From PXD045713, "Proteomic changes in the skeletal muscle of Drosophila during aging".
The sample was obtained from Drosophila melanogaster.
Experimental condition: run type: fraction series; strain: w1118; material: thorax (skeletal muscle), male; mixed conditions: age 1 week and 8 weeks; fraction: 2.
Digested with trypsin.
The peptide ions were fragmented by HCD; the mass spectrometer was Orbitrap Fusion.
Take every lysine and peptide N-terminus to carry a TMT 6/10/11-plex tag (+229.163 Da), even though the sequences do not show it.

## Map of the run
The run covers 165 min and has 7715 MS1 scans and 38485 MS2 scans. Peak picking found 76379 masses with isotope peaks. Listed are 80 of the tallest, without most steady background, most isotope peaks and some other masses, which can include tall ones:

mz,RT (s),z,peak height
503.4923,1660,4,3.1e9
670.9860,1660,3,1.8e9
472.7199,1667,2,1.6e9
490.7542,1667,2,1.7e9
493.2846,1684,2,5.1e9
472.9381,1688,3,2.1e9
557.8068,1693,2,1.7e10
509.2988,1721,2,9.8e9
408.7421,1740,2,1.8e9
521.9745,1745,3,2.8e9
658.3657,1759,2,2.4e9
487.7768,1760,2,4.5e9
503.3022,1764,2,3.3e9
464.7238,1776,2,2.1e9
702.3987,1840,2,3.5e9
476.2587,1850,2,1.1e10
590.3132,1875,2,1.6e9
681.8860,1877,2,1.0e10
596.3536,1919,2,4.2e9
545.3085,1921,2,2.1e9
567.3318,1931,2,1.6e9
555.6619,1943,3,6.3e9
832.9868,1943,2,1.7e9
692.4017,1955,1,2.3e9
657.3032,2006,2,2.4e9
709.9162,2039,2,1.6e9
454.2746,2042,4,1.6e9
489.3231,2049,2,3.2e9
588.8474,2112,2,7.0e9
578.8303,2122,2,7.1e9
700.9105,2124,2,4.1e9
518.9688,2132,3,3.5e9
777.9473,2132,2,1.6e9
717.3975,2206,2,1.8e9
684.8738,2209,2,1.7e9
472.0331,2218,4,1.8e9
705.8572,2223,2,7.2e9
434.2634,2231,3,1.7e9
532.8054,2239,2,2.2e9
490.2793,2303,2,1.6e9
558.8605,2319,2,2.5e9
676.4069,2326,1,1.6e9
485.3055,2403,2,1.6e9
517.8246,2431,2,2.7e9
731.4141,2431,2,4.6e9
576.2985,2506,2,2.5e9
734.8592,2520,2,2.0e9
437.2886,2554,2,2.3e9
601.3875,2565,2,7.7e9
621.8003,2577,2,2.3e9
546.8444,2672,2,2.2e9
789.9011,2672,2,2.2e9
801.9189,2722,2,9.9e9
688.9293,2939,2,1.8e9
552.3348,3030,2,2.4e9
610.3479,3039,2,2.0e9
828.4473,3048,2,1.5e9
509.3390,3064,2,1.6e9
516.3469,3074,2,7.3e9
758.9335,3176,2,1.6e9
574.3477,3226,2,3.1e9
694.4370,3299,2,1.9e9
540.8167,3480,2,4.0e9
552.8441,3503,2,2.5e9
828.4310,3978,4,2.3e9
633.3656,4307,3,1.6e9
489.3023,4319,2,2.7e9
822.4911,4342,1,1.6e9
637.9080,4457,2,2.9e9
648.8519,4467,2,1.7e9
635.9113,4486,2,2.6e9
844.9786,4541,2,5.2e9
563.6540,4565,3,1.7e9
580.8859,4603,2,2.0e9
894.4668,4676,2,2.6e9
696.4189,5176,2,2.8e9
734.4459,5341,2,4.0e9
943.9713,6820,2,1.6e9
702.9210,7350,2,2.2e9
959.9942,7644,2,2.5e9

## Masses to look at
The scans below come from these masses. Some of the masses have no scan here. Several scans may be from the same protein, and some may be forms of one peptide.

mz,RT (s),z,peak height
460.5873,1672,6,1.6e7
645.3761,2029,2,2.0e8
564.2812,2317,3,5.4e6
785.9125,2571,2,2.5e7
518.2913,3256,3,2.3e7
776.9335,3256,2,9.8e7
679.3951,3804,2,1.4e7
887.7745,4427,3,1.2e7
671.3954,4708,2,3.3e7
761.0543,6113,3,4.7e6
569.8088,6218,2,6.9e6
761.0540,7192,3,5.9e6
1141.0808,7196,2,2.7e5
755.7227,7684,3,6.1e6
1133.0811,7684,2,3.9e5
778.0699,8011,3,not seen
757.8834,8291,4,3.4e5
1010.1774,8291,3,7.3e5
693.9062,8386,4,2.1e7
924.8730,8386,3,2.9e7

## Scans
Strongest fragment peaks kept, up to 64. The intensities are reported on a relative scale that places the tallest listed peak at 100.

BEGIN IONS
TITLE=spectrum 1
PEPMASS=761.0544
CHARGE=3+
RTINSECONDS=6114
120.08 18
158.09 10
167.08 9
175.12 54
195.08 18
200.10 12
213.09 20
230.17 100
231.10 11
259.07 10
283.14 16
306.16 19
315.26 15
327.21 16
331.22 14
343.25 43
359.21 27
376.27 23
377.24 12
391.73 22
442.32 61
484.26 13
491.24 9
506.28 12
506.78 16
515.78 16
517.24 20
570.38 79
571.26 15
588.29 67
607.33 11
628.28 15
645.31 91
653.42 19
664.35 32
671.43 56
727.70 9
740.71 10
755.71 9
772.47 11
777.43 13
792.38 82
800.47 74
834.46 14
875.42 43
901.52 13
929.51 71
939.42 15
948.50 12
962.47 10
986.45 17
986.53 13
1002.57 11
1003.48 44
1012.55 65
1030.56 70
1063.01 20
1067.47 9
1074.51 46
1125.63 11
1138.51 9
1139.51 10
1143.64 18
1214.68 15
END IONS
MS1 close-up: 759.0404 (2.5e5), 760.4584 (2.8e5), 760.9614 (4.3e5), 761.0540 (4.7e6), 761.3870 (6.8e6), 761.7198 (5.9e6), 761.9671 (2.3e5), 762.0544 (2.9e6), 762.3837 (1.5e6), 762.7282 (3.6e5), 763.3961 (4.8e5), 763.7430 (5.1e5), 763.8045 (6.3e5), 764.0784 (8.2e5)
Candidate sequences:
- LVQTEETLAQM(+15.99)FGPGQMR - very strong
From: Dynamin-like GTPase OPA1, mitochondrial (Opa1, A1Z9N0)
Fragment matches:
175.12,y1
306.16,y2
491.24,y4
588.29,y5
645.31,y6
792.38,y7
939.42,y8
1067.47,y9
1138.51,y10
343.25,b1
442.32,b2
570.38,b3
671.43,b4
800.47,b5
929.51,b6
1030.56,b7
1143.64,b8
1214.68,b9
158.09,y1-NH3
571.26,y5-NH3
628.28,y6-NH3
875.42,y8-CH4SO
1003.48,y9-CH4SO
1074.51,y10-CH4SO
653.42,b4-H2O
1012.55,b7-H2O
1125.63,b8-H2O
315.26,a1
772.47,a5
901.52,a6
1002.57,a7
200.10,internal-AQ
213.09,internal-TE-H2O
231.10,internal-TE
283.14,internal-PGQ
120.08,immonium F
230.17,cleaved tag
1139.51,y10 iso1

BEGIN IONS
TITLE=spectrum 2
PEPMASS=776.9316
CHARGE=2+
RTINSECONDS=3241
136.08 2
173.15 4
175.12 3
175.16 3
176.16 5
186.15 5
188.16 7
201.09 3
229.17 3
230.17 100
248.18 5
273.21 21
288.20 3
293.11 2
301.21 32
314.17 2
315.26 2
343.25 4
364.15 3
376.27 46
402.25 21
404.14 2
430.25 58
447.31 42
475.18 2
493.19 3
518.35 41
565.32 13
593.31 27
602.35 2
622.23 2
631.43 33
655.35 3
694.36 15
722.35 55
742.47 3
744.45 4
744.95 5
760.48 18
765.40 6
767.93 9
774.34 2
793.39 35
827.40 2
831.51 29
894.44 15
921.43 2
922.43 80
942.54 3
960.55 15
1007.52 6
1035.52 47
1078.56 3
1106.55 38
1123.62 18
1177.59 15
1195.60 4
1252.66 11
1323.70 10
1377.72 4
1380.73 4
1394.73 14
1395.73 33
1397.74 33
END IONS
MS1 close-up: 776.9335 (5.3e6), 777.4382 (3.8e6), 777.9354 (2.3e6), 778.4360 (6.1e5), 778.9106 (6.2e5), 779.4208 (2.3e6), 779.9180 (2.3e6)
Candidate sequences:
- AEYEAELAAK - very strong
From: threonine--tRNA ligase (ThrRS, Q8MRL7)
Fragment matches:
376.27,y1
447.31,y2
518.35,y3
631.43,y4
760.48,y5
831.51,y6
960.55,y7
1123.62,y8
1252.66,y9
301.21,b1
430.25,b2
593.31,b3
722.35,b4
793.39,b5
922.43,b6
1035.52,b7
1106.55,b8
1177.59,b9
742.47,y5-H2O
942.54,y7-H2O
273.21,a1
402.25,a2
565.32,a3
694.36,a4
765.40,a5
894.44,a6
1007.52,a7
1078.56,a8
767.93,p-H2O++
201.09,internal-EA
293.11,internal-EY
314.17,internal-AEL
364.15,internal-YEA
493.19,internal-EYEA
136.08,immonium Y
230.17,cleaved tag

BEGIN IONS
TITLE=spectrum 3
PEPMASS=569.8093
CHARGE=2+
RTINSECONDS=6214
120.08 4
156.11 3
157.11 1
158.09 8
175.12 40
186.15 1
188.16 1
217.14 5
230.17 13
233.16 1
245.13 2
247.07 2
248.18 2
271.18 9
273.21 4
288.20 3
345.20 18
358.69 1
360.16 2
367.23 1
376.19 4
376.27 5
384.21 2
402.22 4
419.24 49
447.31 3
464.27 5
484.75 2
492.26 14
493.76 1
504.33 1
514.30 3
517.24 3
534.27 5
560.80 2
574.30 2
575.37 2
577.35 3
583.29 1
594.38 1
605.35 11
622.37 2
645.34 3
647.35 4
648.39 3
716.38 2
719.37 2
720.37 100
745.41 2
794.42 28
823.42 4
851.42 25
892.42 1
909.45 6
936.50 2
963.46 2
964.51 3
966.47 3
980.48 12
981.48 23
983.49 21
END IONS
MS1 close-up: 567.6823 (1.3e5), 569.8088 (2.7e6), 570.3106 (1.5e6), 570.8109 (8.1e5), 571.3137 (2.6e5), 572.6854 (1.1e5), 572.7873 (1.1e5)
Candidate sequences:
- DFLDMLR - very strong
From: Uncharacterized protein, isoform C (CG31367, A0A0B4KFB8)
Fragment matches:
175.12,y1
288.20,y2
419.24,y3
534.27,y4
647.35,y5
794.42,y6
345.20,b1
492.26,b2
605.35,b3
720.37,b4
851.42,b5
964.51,b6
157.11,y1-H2O
158.09,y1-NH3
271.18,y2-NH3
402.22,y3-NH3
517.24,y4-NH3
464.27,a2
577.35,a3
823.42,a5
936.50,a6
560.80,p-H2O++
217.14,internal-ML-CO
245.13,internal-ML
247.07,internal-DM
360.16,internal-LDM
376.19,internal-FLD
120.08,immonium F
230.17,cleaved tag

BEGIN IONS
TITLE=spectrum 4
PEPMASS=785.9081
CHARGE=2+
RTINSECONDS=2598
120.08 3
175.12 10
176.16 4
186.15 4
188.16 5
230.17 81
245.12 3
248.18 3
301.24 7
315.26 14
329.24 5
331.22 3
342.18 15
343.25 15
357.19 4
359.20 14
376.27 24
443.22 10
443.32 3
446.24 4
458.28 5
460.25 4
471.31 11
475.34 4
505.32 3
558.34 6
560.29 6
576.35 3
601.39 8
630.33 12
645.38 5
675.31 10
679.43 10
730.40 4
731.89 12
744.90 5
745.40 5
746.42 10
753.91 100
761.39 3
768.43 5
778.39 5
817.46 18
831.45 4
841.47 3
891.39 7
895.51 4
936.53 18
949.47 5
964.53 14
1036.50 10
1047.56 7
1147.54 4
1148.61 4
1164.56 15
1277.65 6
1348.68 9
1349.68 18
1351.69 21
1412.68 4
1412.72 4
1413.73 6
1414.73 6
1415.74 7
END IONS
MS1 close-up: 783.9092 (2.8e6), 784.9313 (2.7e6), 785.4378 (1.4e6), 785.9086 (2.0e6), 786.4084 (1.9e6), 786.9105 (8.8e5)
Candidate sequences:
- LQSSTAFM(+15.99)TPSR - very strong
From: Mitochondrial carrier protein Rim2 (Rim2, Q9VQ37)
Fragment matches:
175.12,y1
359.20,y3
460.25,y4
343.25,b1
471.31,b2
558.34,b3
645.38,b4
746.42,b5
817.46,b6
964.53,b7
245.12,y2-NH3
342.18,y3-NH3
443.22,y4-NH3
761.39,y7-CH4SO
949.47,y9-CH4SO
1036.50,y10-CH4SO
1164.56,y11-CH4SO
1047.56,b8-CH4SO
1148.61,b9-CH4SO
315.26,a1
443.32,a2
936.53,a7
753.91,p-CH4SO++
120.08,immonium F
230.17,cleaved tag

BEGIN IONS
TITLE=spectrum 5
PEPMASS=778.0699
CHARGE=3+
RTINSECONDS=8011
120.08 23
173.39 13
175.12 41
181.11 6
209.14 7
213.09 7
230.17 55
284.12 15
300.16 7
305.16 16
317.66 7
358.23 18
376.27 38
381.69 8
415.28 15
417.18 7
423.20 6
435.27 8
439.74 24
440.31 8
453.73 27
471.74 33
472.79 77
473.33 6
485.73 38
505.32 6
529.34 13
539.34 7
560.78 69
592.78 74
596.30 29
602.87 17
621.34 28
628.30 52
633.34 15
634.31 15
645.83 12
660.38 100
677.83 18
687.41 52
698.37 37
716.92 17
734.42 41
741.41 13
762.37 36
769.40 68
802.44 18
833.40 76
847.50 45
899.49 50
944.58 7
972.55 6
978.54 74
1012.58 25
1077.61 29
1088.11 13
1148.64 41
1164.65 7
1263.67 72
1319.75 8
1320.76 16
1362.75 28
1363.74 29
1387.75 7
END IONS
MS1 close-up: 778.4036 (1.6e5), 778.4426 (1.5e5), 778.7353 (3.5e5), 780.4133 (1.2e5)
Candidate sequences:
- QM(+15.99)EQAHVDAVMILGEIFR - very strong
From: Coenzyme Q8 (Coq8, Q9VYI6)
Fragment matches:
175.12,y1
435.27,y3
621.34,y5
734.42,y6
847.50,y7
978.54,y8
1077.61,y9
1148.64,y10
1263.67,y11
1362.75,y12
358.23,b1
634.31,b3
762.37,b4
833.40,b5
485.73,b6++
592.78,b8++
628.30,b9++
677.83,b10++
305.16,y2-NH3
741.41,y13-H2O++
698.37,b4-CH4SO
769.40,b5-CH4SO
300.16,internal-LGE
417.18,internal-DAVM
423.20,internal-AHVD
120.08,immonium F
230.17,cleaved tag
1363.74,y12 iso1

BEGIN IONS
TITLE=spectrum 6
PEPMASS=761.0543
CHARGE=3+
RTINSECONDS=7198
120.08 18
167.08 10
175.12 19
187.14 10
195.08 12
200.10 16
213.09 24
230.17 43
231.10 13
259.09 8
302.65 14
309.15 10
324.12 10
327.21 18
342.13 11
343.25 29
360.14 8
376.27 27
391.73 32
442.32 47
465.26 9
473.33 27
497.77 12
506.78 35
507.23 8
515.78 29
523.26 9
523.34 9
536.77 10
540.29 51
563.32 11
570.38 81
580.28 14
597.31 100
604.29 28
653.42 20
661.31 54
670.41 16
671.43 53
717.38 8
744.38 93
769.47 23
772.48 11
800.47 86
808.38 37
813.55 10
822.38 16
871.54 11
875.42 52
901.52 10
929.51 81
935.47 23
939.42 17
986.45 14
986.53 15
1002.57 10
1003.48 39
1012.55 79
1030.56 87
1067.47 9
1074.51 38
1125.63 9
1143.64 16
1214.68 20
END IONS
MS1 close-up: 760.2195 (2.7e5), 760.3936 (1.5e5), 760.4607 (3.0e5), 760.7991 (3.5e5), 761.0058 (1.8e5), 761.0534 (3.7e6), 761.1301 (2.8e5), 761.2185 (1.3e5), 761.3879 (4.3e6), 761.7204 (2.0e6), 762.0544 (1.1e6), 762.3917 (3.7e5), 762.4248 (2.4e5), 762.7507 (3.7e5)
The same precursor as scan 1, but 18 min later. A modification may sit on another residue here, which would move the fragments between the two sites. Recurring here: scan 1's b5, b6, b7, b8, b9, y1, y8 and y9.
Candidate sequences:
- LVQTEETLAQMFGPGQM(+15.99)R - very strong
From: Dynamin-like GTPase OPA1, mitochondrial (Opa1, A1Z9N0)
Fragment matches:
175.12,y1
507.23,y4
604.29,y5
302.65,y5++
661.31,y6
808.38,y7
939.42,y8
1067.47,y9
343.25,b1
442.32,b2
570.38,b3
671.43,b4
800.47,b5
929.51,b6
1030.56,b7
1143.64,b8
1214.68,b9
540.29,y5-CH4SO
597.31,y6-CH4SO
744.38,y7-CH4SO
875.42,y8-CH4SO
1003.48,y9-CH4SO
1074.51,y10-CH4SO
653.42,b4-H2O
1012.55,b7-H2O
1125.63,b8-H2O
772.48,a5
901.52,a6
1002.57,a7
200.10,internal-AQ
213.09,internal-TE-H2O
231.10,internal-TE
259.09,internal-EE
342.13,internal-TEE-H2O
360.14,internal-TEE
120.08,immonium F
230.17,cleaved tag

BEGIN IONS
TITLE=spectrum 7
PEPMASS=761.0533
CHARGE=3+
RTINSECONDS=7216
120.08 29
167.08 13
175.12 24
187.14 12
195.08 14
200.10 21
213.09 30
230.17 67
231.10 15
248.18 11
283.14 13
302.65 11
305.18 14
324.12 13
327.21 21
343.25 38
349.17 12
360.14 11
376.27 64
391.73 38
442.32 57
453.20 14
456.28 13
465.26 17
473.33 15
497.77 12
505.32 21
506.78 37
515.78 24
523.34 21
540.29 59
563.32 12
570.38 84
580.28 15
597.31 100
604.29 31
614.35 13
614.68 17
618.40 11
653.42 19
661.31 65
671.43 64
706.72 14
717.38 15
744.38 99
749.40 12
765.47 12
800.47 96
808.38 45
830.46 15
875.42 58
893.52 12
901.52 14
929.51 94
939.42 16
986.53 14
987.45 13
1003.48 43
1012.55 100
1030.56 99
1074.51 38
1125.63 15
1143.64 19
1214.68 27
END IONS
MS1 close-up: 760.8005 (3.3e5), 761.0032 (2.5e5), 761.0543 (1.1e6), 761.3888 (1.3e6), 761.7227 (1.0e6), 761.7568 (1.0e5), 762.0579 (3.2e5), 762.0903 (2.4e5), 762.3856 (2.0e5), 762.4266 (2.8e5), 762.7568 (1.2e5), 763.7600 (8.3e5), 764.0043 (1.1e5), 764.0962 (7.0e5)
The same precursor as scan 6 and at about the same time. Recurring here: that scan's b8, b9, y1, y5, y5++, y6, y7 and y8.
Candidate sequences:
- LVQTEETLAQMFGPGQM(+15.99)R - very strong
From: Dynamin-like GTPase OPA1, mitochondrial (Opa1, A1Z9N0)
Fragment matches:
175.12,y1
604.29,y5
302.65,y5++
661.31,y6
808.38,y7
939.42,y8
343.25,b1
442.32,b2
570.38,b3
671.43,b4
800.47,b5
929.51,b6
1030.56,b7
1143.64,b8
1214.68,b9
540.29,y5-CH4SO
597.31,y6-CH4SO
744.38,y7-CH4SO
875.42,y8-CH4SO
1003.48,y9-CH4SO
1074.51,y10-CH4SO
653.42,b4-H2O
1012.55,b7-H2O
1125.63,b8-H2O
901.52,a6
200.10,internal-AQ
213.09,internal-TE-H2O
231.10,internal-TE
283.14,internal-PGQ
360.14,internal-TEE
120.08,immonium F
230.17,cleaved tag

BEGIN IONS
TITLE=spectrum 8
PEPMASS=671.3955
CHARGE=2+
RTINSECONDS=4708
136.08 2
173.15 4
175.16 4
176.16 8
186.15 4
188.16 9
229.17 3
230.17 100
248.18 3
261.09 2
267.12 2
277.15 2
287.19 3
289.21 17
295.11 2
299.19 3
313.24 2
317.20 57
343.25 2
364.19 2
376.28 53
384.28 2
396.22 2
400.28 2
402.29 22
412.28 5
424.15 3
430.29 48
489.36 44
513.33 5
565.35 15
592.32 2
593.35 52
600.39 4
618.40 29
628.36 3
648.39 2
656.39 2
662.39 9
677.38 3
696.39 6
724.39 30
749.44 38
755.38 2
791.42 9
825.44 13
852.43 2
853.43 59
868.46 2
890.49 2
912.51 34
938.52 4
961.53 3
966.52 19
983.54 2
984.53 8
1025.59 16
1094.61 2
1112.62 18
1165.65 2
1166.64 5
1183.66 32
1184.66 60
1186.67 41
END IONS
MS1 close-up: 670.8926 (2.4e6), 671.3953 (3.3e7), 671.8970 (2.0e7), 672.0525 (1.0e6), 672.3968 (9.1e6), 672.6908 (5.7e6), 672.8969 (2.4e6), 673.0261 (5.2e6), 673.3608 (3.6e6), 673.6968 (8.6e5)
Candidate sequences:
- SLYMELK - very strong
From: LD29322p (Dmel\CG8507, Q9VH64)
Fragment matches:
376.28,y1
489.36,y2
618.40,y3
749.44,y4
912.51,y5
1025.59,y6
317.20,b1
430.29,b2
593.35,b3
724.39,b4
853.43,b5
966.52,b6
600.39,y3-H2O
412.28,b2-H2O
289.21,a1
402.29,a2
565.35,a3
696.39,a4
825.44,a5
938.52,a6
662.39,p-H2O++
261.09,internal-ME
267.12,internal-YM-CO
277.15,internal-LY
295.11,internal-YM
424.15,internal-YME
136.08,immonium Y
230.17,cleaved tag
Probable second peptide in the scan: LYGNNVAVNLVDHK (3+, m/z 672.05): y2 513.33, y3 628.36, b4 677.38, b5 791.42, b6 890.49, b7 961.53

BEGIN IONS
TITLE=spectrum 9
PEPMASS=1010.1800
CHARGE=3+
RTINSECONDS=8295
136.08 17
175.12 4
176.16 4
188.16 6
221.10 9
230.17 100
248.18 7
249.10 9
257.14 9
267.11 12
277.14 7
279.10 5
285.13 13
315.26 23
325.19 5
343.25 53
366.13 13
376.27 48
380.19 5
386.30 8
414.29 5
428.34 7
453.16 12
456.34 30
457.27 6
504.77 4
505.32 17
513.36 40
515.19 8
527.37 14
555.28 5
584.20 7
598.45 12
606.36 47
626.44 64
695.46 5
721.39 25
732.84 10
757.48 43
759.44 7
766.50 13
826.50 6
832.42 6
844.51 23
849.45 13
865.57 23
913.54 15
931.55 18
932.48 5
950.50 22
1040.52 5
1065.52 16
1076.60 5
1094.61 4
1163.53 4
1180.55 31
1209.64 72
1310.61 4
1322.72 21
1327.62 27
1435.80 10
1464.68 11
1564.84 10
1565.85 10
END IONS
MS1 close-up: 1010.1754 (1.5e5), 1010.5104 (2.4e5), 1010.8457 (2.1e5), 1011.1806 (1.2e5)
Candidate sequences:
- LIGIMSSYDLLEHFDDTQDTEK - very strong
From: LD29322p (Dmel\CG8507, Q9VH64)
Fragment matches:
376.27,y1
505.32,y2
606.36,y3
721.39,y4
849.45,y5
950.50,y6
1065.52,y7
1180.55,y8
1327.62,y9
1464.68,y10
732.84,y10++
343.25,b1
456.34,b2
513.36,b3
626.44,b4
757.48,b5
844.51,b6
931.55,b7
1094.61,b8
1209.64,b9
1322.72,b10
1435.80,b11
1564.84,b12
832.42,y5-NH3
932.48,y6-H2O
1163.53,y8-NH3
826.50,b6-H2O
913.54,b7-H2O
1076.60,b8-H2O
315.26,a1
428.34,a2
598.45,a4
249.10,internal-EH-H2O
257.14,internal-HF-CO
267.11,internal-EH
279.10,internal-YD
285.13,internal-HF
366.13,internal-SYD
380.19,internal-LEH
453.16,internal-SSYD
515.19,internal-HFDD
136.08,immonium Y
230.17,cleaved tag
1565.85,b12 iso1

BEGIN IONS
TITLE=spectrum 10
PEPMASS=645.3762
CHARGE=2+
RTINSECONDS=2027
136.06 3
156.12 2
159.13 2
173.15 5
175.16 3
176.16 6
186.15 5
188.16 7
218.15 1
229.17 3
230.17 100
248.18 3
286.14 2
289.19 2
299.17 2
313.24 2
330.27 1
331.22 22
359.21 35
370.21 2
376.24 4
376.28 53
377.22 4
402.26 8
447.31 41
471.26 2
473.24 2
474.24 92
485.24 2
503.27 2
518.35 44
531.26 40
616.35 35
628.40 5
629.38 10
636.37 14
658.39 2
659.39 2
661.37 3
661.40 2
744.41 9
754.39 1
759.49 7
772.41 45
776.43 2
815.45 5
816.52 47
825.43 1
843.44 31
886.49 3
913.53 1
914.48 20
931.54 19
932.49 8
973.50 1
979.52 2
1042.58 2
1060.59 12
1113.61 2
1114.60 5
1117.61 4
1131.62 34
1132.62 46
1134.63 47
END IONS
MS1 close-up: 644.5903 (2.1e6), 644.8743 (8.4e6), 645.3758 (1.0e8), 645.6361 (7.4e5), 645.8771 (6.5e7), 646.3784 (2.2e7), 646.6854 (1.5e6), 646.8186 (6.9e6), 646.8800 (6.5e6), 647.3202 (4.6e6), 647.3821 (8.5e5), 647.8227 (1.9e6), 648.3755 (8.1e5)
Candidate sequences:
- EDGIQAAK - very strong
From: G protein alpha o subunit (Galphao, P16378)
Fragment matches:
376.28,y1
447.31,y2
518.35,y3
759.49,y5
816.52,y6
931.54,y7
359.21,b1
474.24,b2
531.26,b3
772.41,b5
843.44,b6
914.48,b7
628.40,y4-H2O
629.38,y4-NH3
913.53,y7-H2O
754.39,b5-H2O
825.43,b6-H2O
331.22,a1
503.27,a3
744.41,a5
815.45,a6
886.49,a7
636.37,p-H2O++
286.14,internal-DGI
299.17,internal-GIQ
370.21,internal-GIQA
230.17,cleaved tag

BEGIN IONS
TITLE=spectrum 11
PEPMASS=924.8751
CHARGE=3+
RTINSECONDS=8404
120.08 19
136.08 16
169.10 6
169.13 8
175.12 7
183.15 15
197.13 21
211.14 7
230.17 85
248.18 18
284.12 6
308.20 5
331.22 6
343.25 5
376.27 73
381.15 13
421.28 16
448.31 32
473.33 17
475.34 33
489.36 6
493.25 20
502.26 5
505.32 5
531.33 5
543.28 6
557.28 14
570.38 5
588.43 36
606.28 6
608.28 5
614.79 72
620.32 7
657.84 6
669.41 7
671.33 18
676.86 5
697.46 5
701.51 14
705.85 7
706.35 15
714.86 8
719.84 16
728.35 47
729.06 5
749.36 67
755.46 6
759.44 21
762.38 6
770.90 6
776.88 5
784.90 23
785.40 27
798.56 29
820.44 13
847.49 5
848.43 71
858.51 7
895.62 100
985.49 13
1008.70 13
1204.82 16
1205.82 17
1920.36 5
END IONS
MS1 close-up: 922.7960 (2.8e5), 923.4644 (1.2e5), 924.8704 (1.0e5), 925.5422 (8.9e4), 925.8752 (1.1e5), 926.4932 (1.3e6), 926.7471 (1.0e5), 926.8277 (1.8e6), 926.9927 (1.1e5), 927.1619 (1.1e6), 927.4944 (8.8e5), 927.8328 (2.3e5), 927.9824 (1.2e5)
Candidate sequences:
- NFEEVHQDLNIPVLPPLLVK - very strong
From: LD45860p (REG, Q9V3P3)
Fragment matches:
376.27,y1
475.34,y2
588.43,y3
701.51,y4
798.56,y5
895.62,y6
448.31,y6++
1008.70,y7
1204.82,y9
620.32,b3
749.36,b4
848.43,b5
985.49,b6
493.25,b6++
557.28,b7++
614.79,b8++
671.33,b9++
728.35,b10++
784.90,b11++
606.28,b8-NH3++
719.84,b10-NH3++
820.44,a5
169.13,internal-PV-CO
183.15,internal-IP-CO
197.13,internal-PV
211.14,internal-IP
308.20,internal-LPP
381.15,internal-HQD
421.28,internal-LPPL
120.08,immonium F
230.17,cleaved tag
785.40,b11++ iso1
1205.82,y9 iso1

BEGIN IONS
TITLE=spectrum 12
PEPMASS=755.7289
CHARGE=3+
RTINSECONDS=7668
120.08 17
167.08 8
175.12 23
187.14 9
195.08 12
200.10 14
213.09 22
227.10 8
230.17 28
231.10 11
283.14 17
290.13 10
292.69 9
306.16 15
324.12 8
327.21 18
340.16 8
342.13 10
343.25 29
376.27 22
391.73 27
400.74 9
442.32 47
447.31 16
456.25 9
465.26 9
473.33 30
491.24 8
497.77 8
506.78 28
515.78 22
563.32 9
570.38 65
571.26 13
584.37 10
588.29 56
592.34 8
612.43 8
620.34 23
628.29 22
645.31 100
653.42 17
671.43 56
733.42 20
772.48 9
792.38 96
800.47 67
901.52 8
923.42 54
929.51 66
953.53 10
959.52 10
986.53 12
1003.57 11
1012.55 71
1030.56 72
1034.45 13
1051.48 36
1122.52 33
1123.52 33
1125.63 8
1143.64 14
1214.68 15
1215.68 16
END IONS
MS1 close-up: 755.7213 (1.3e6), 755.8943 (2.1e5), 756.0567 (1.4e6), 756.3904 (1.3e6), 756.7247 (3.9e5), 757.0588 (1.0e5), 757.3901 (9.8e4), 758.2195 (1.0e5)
Relative to scan 7, this peptide measures about 15.97 Da lighter. Recurring here: that scan's b3, b4, b5, b6, b7, b8, b9 and y1.
Candidate sequences:
- LVQTEETLAQMFGPGQMR - strong
From: Dynamin-like GTPase OPA1, mitochondrial (Opa1, A1Z9N0)
Fragment matches:
175.12,y1
306.16,y2
491.24,y4
588.29,y5
645.31,y6
792.38,y7
923.42,y8
1051.48,y9
1122.52,y10
343.25,b1
442.32,b2
570.38,b3
671.43,b4
800.47,b5
929.51,b6
1030.56,b7
1143.64,b8
1214.68,b9
571.26,y5-NH3
628.29,y6-NH3
1034.45,y9-NH3
653.42,b4-H2O
1012.55,b7-H2O
1125.63,b8-H2O
772.48,a5
901.52,a6
200.10,internal-AQ
213.09,internal-TE-H2O
231.10,internal-TE
283.14,internal-PGQ
340.16,internal-GPGQ
120.08,immonium F
230.17,cleaved tag
1123.52,y10 iso1
1215.68,b9 iso1

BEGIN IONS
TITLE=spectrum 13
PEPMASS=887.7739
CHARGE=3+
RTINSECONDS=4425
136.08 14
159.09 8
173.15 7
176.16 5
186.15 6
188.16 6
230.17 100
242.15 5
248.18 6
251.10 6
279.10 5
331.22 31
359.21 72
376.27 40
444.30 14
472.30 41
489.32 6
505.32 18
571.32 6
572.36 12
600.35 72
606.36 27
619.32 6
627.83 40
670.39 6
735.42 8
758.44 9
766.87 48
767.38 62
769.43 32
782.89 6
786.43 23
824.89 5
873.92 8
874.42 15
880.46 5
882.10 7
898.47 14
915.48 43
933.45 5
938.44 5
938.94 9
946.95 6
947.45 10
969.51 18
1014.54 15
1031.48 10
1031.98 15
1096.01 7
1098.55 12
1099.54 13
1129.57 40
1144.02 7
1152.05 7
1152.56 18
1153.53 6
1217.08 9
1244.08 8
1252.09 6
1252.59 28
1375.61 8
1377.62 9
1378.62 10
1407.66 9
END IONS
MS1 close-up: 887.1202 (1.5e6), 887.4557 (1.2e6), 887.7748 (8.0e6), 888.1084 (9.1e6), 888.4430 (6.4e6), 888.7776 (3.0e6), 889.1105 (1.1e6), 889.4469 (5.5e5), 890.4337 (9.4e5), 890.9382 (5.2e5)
Candidate sequences:
- ELQWEVDYDREAEYTEK - very strong
From: Coenzyme Q8 (Coq8, Q9VYI6)
Fragment matches:
376.27,y1
505.32,y2
606.36,y3
769.43,y4
898.47,y5
969.51,y6
1098.55,y7
627.83,y8++
766.87,y10++
873.92,y12++
938.44,y13++
1031.48,y14++
1152.05,y16++
359.21,b1
472.30,b2
600.35,b3
786.43,b4
915.48,b5
1014.54,b6
1129.57,b7
1407.66,b9
946.95,b13++
880.46,y5-H2O
619.32,y8-NH3++
331.22,a1
444.30,a2
572.36,a3
758.44,a4
882.10,p-NH3+++
242.15,internal-LQ
251.10,internal-DY-CO
279.10,internal-DY
136.08,immonium Y
159.09,immonium W
230.17,cleaved tag
767.38,y10++ iso1
874.42,y12++ iso1
938.94,y13++ iso1
947.45,b13++ iso1
1031.98,y14++ iso1
1152.56,y16++ iso1

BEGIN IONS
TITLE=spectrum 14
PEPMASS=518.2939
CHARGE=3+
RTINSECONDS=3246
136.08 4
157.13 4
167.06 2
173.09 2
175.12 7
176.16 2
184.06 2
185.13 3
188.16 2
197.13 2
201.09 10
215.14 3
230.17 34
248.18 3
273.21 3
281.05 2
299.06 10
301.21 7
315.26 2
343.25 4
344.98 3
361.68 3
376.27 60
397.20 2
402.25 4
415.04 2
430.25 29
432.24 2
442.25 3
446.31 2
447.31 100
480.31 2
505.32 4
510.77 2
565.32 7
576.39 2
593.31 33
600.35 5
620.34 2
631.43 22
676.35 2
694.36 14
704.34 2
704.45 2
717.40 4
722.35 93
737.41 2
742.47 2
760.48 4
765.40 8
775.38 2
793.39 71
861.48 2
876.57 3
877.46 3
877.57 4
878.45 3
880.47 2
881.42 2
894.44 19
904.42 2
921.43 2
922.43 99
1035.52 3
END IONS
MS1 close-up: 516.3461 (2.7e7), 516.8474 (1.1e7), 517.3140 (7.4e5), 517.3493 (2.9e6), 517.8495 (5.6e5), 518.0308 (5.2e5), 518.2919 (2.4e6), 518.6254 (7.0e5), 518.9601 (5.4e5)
Same neutral mass as scan 2, in a different charge state and at about the same time. Recurring here: scan 2's b4, b5, b6, b7, y1, y2, y4 and y5.
Candidate sequences:
- AEYEAELAAK - very strong
From: threonine--tRNA ligase (ThrRS, Q8MRL7)
Fragment matches:
376.27,y1
447.31,y2
631.43,y4
760.48,y5
301.21,b1
430.25,b2
593.31,b3
722.35,b4
793.39,b5
922.43,b6
1035.52,b7
742.47,y5-H2O
704.34,b4-H2O
775.38,b5-H2O
904.42,b6-H2O
273.21,a1
402.25,a2
565.32,a3
694.36,a4
765.40,a5
894.44,a6
157.13,internal-LA-CO
173.09,internal-EA-CO
185.13,internal-LA
201.09,internal-EA
136.08,immonium Y
230.17,cleaved tag

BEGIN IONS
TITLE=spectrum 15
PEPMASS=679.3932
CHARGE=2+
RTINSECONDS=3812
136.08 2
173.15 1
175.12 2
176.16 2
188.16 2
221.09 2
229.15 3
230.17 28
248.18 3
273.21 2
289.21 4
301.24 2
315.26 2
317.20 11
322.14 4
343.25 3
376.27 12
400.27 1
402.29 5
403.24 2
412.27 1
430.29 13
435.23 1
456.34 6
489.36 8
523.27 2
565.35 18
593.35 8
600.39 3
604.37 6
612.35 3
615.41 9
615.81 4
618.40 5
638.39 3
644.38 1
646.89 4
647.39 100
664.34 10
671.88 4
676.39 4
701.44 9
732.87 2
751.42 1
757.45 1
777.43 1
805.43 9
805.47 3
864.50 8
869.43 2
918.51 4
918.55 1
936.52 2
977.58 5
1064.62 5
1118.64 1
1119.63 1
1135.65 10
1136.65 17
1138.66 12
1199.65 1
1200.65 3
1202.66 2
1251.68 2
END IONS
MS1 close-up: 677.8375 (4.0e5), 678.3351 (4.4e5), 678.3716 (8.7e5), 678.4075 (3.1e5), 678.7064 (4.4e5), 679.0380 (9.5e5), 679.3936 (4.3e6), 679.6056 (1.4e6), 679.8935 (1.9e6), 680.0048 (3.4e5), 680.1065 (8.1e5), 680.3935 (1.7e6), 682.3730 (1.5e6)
Relative to scan 8, the neutral mass is about 16.00 Da heavier. Recurring here: scan 8's b1, b2, b3, y1, y2 and y3. Shifted by that mass: scan 8's b5 to 869.43.
Candidate sequences:
- SLYM(+15.99)ELK - very strong
From: LD29322p (Dmel\CG8507, Q9VH64)
Fragment matches:
376.27,y1
489.36,y2
618.40,y3
317.20,b1
430.29,b2
593.35,b3
869.43,b5
600.39,y3-H2O
701.44,y4-CH4SO
864.50,y5-CH4SO
977.58,y6-CH4SO
412.27,b2-H2O
676.39,b4-CH4SO
805.43,b5-CH4SO
918.51,b6-CH4SO
289.21,a1
402.29,a2
565.35,a3
647.39,p-CH4SO++
136.08,immonium Y
230.17,cleaved tag

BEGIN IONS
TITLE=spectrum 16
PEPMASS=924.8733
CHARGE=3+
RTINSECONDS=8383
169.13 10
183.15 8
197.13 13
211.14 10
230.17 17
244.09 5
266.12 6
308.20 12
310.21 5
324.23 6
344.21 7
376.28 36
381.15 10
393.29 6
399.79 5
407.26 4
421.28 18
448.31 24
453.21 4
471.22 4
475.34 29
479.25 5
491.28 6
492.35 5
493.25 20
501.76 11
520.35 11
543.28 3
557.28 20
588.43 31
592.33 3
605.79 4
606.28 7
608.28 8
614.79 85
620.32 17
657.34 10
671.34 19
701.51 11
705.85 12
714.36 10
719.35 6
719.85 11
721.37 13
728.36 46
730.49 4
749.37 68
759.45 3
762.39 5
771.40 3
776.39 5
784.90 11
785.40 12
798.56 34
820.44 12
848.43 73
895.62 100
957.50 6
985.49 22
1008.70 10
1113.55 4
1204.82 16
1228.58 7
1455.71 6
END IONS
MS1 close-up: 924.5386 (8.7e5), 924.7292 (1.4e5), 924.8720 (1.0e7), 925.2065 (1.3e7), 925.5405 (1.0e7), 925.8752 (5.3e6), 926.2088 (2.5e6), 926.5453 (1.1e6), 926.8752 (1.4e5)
Same precursor as scan 11 and at about the same time. The peaks in common include scan 11's y2, y3, y4, y5, y6, y6++, y7 and y9.
Candidate sequences:
- NFEEVHQDLNIPVLPPLLVK - very strong
From: LD45860p (REG, Q9V3P3)
Fragment matches:
376.28,y1
475.34,y2
588.43,y3
701.51,y4
798.56,y5
399.79,y5++
895.62,y6
448.31,y6++
1008.70,y7
1204.82,y9
344.21,b1
491.28,b2
620.32,b3
749.37,b4
848.43,b5
985.49,b6
493.25,b6++
1113.55,b7
557.28,b7++
1228.58,b8
614.79,b8++
671.34,b9++
1455.71,b10
728.36,b10++
784.90,b11++
605.79,b8-H2O++
606.28,b8-NH3++
719.35,b10-H2O++
719.85,b10-NH3++
776.39,b11-NH3++
592.33,a3
721.37,a4
820.44,a5
957.50,a6
169.13,internal-PV-CO
183.15,internal-IP-CO
197.13,internal-PV
211.14,internal-IP
244.09,internal-QD
266.12,internal-HQ
308.20,internal-LPP
310.21,internal-IPV
324.23,internal-PLL
381.15,internal-HQD
407.26,internal-PVLP
421.28,internal-LPPL
471.22,internal-QDLN
520.35,internal-PPLLV
230.17,cleaved tag
785.40,b11++ iso1

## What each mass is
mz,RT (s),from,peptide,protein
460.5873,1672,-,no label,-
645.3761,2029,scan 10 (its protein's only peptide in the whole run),EDGIQAAK,Galphao (rests on one peptide)
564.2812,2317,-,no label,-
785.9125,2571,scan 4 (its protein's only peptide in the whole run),LQSSTAFM(+15.99)TPSR,Rim2 (rests on one peptide)
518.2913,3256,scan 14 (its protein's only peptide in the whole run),AEYEAELAAK,ThrRS (rests on one peptide)
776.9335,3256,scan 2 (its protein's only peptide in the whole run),AEYEAELAAK,ThrRS (rests on one peptide)
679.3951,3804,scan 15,SLYM(+15.99)ELK,LD29322p (Q9VH64)
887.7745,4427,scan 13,ELQWEVDYDREAEYTEK,Coq8
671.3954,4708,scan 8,SLYMELK,LD29322p (Q9VH64)
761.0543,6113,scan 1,LVQTEETLAQM(+15.99)FGPGQMR,Opa1
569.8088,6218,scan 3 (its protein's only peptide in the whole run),DFLDMLR,"Uncharacterized protein, isoform C (A0A0B4KFB8) (rests on one peptide)"
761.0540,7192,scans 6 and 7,LVQTEETLAQMFGPGQM(+15.99)R,Opa1
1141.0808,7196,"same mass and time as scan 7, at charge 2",LVQTEETLAQMFGPGQM(+15.99)R,Opa1
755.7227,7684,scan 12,LVQTEETLAQMFGPGQMR,Opa1
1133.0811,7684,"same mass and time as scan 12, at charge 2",LVQTEETLAQMFGPGQMR,Opa1
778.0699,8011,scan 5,QM(+15.99)EQAHVDAVMILGEIFR,Coq8
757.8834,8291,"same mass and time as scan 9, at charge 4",LIGIMSSYDLLEHFDDTQDTEK,LD29322p (Q9VH64)
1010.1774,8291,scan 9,LIGIMSSYDLLEHFDDTQDTEK,LD29322p (Q9VH64)
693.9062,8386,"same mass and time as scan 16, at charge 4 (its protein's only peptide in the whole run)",NFEEVHQDLNIPVLPPLLVK,REG (rests on one peptide)
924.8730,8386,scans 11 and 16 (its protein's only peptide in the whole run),NFEEVHQDLNIPVLPPLLVK,REG (rests on one peptide)

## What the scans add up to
- Scans 5 and 13: 2 peptides of Coenzyme Q8 (Coq8, Q9VYI6). These scans cover residues 419-435 and 572-589 of its 661 residues.
- Scans 8, 9 and 15: 2 peptides of LD29322p (Dmel\CG8507, Q9VH64). These scans cover residues 83-89 and 120-141 of its 379 residues.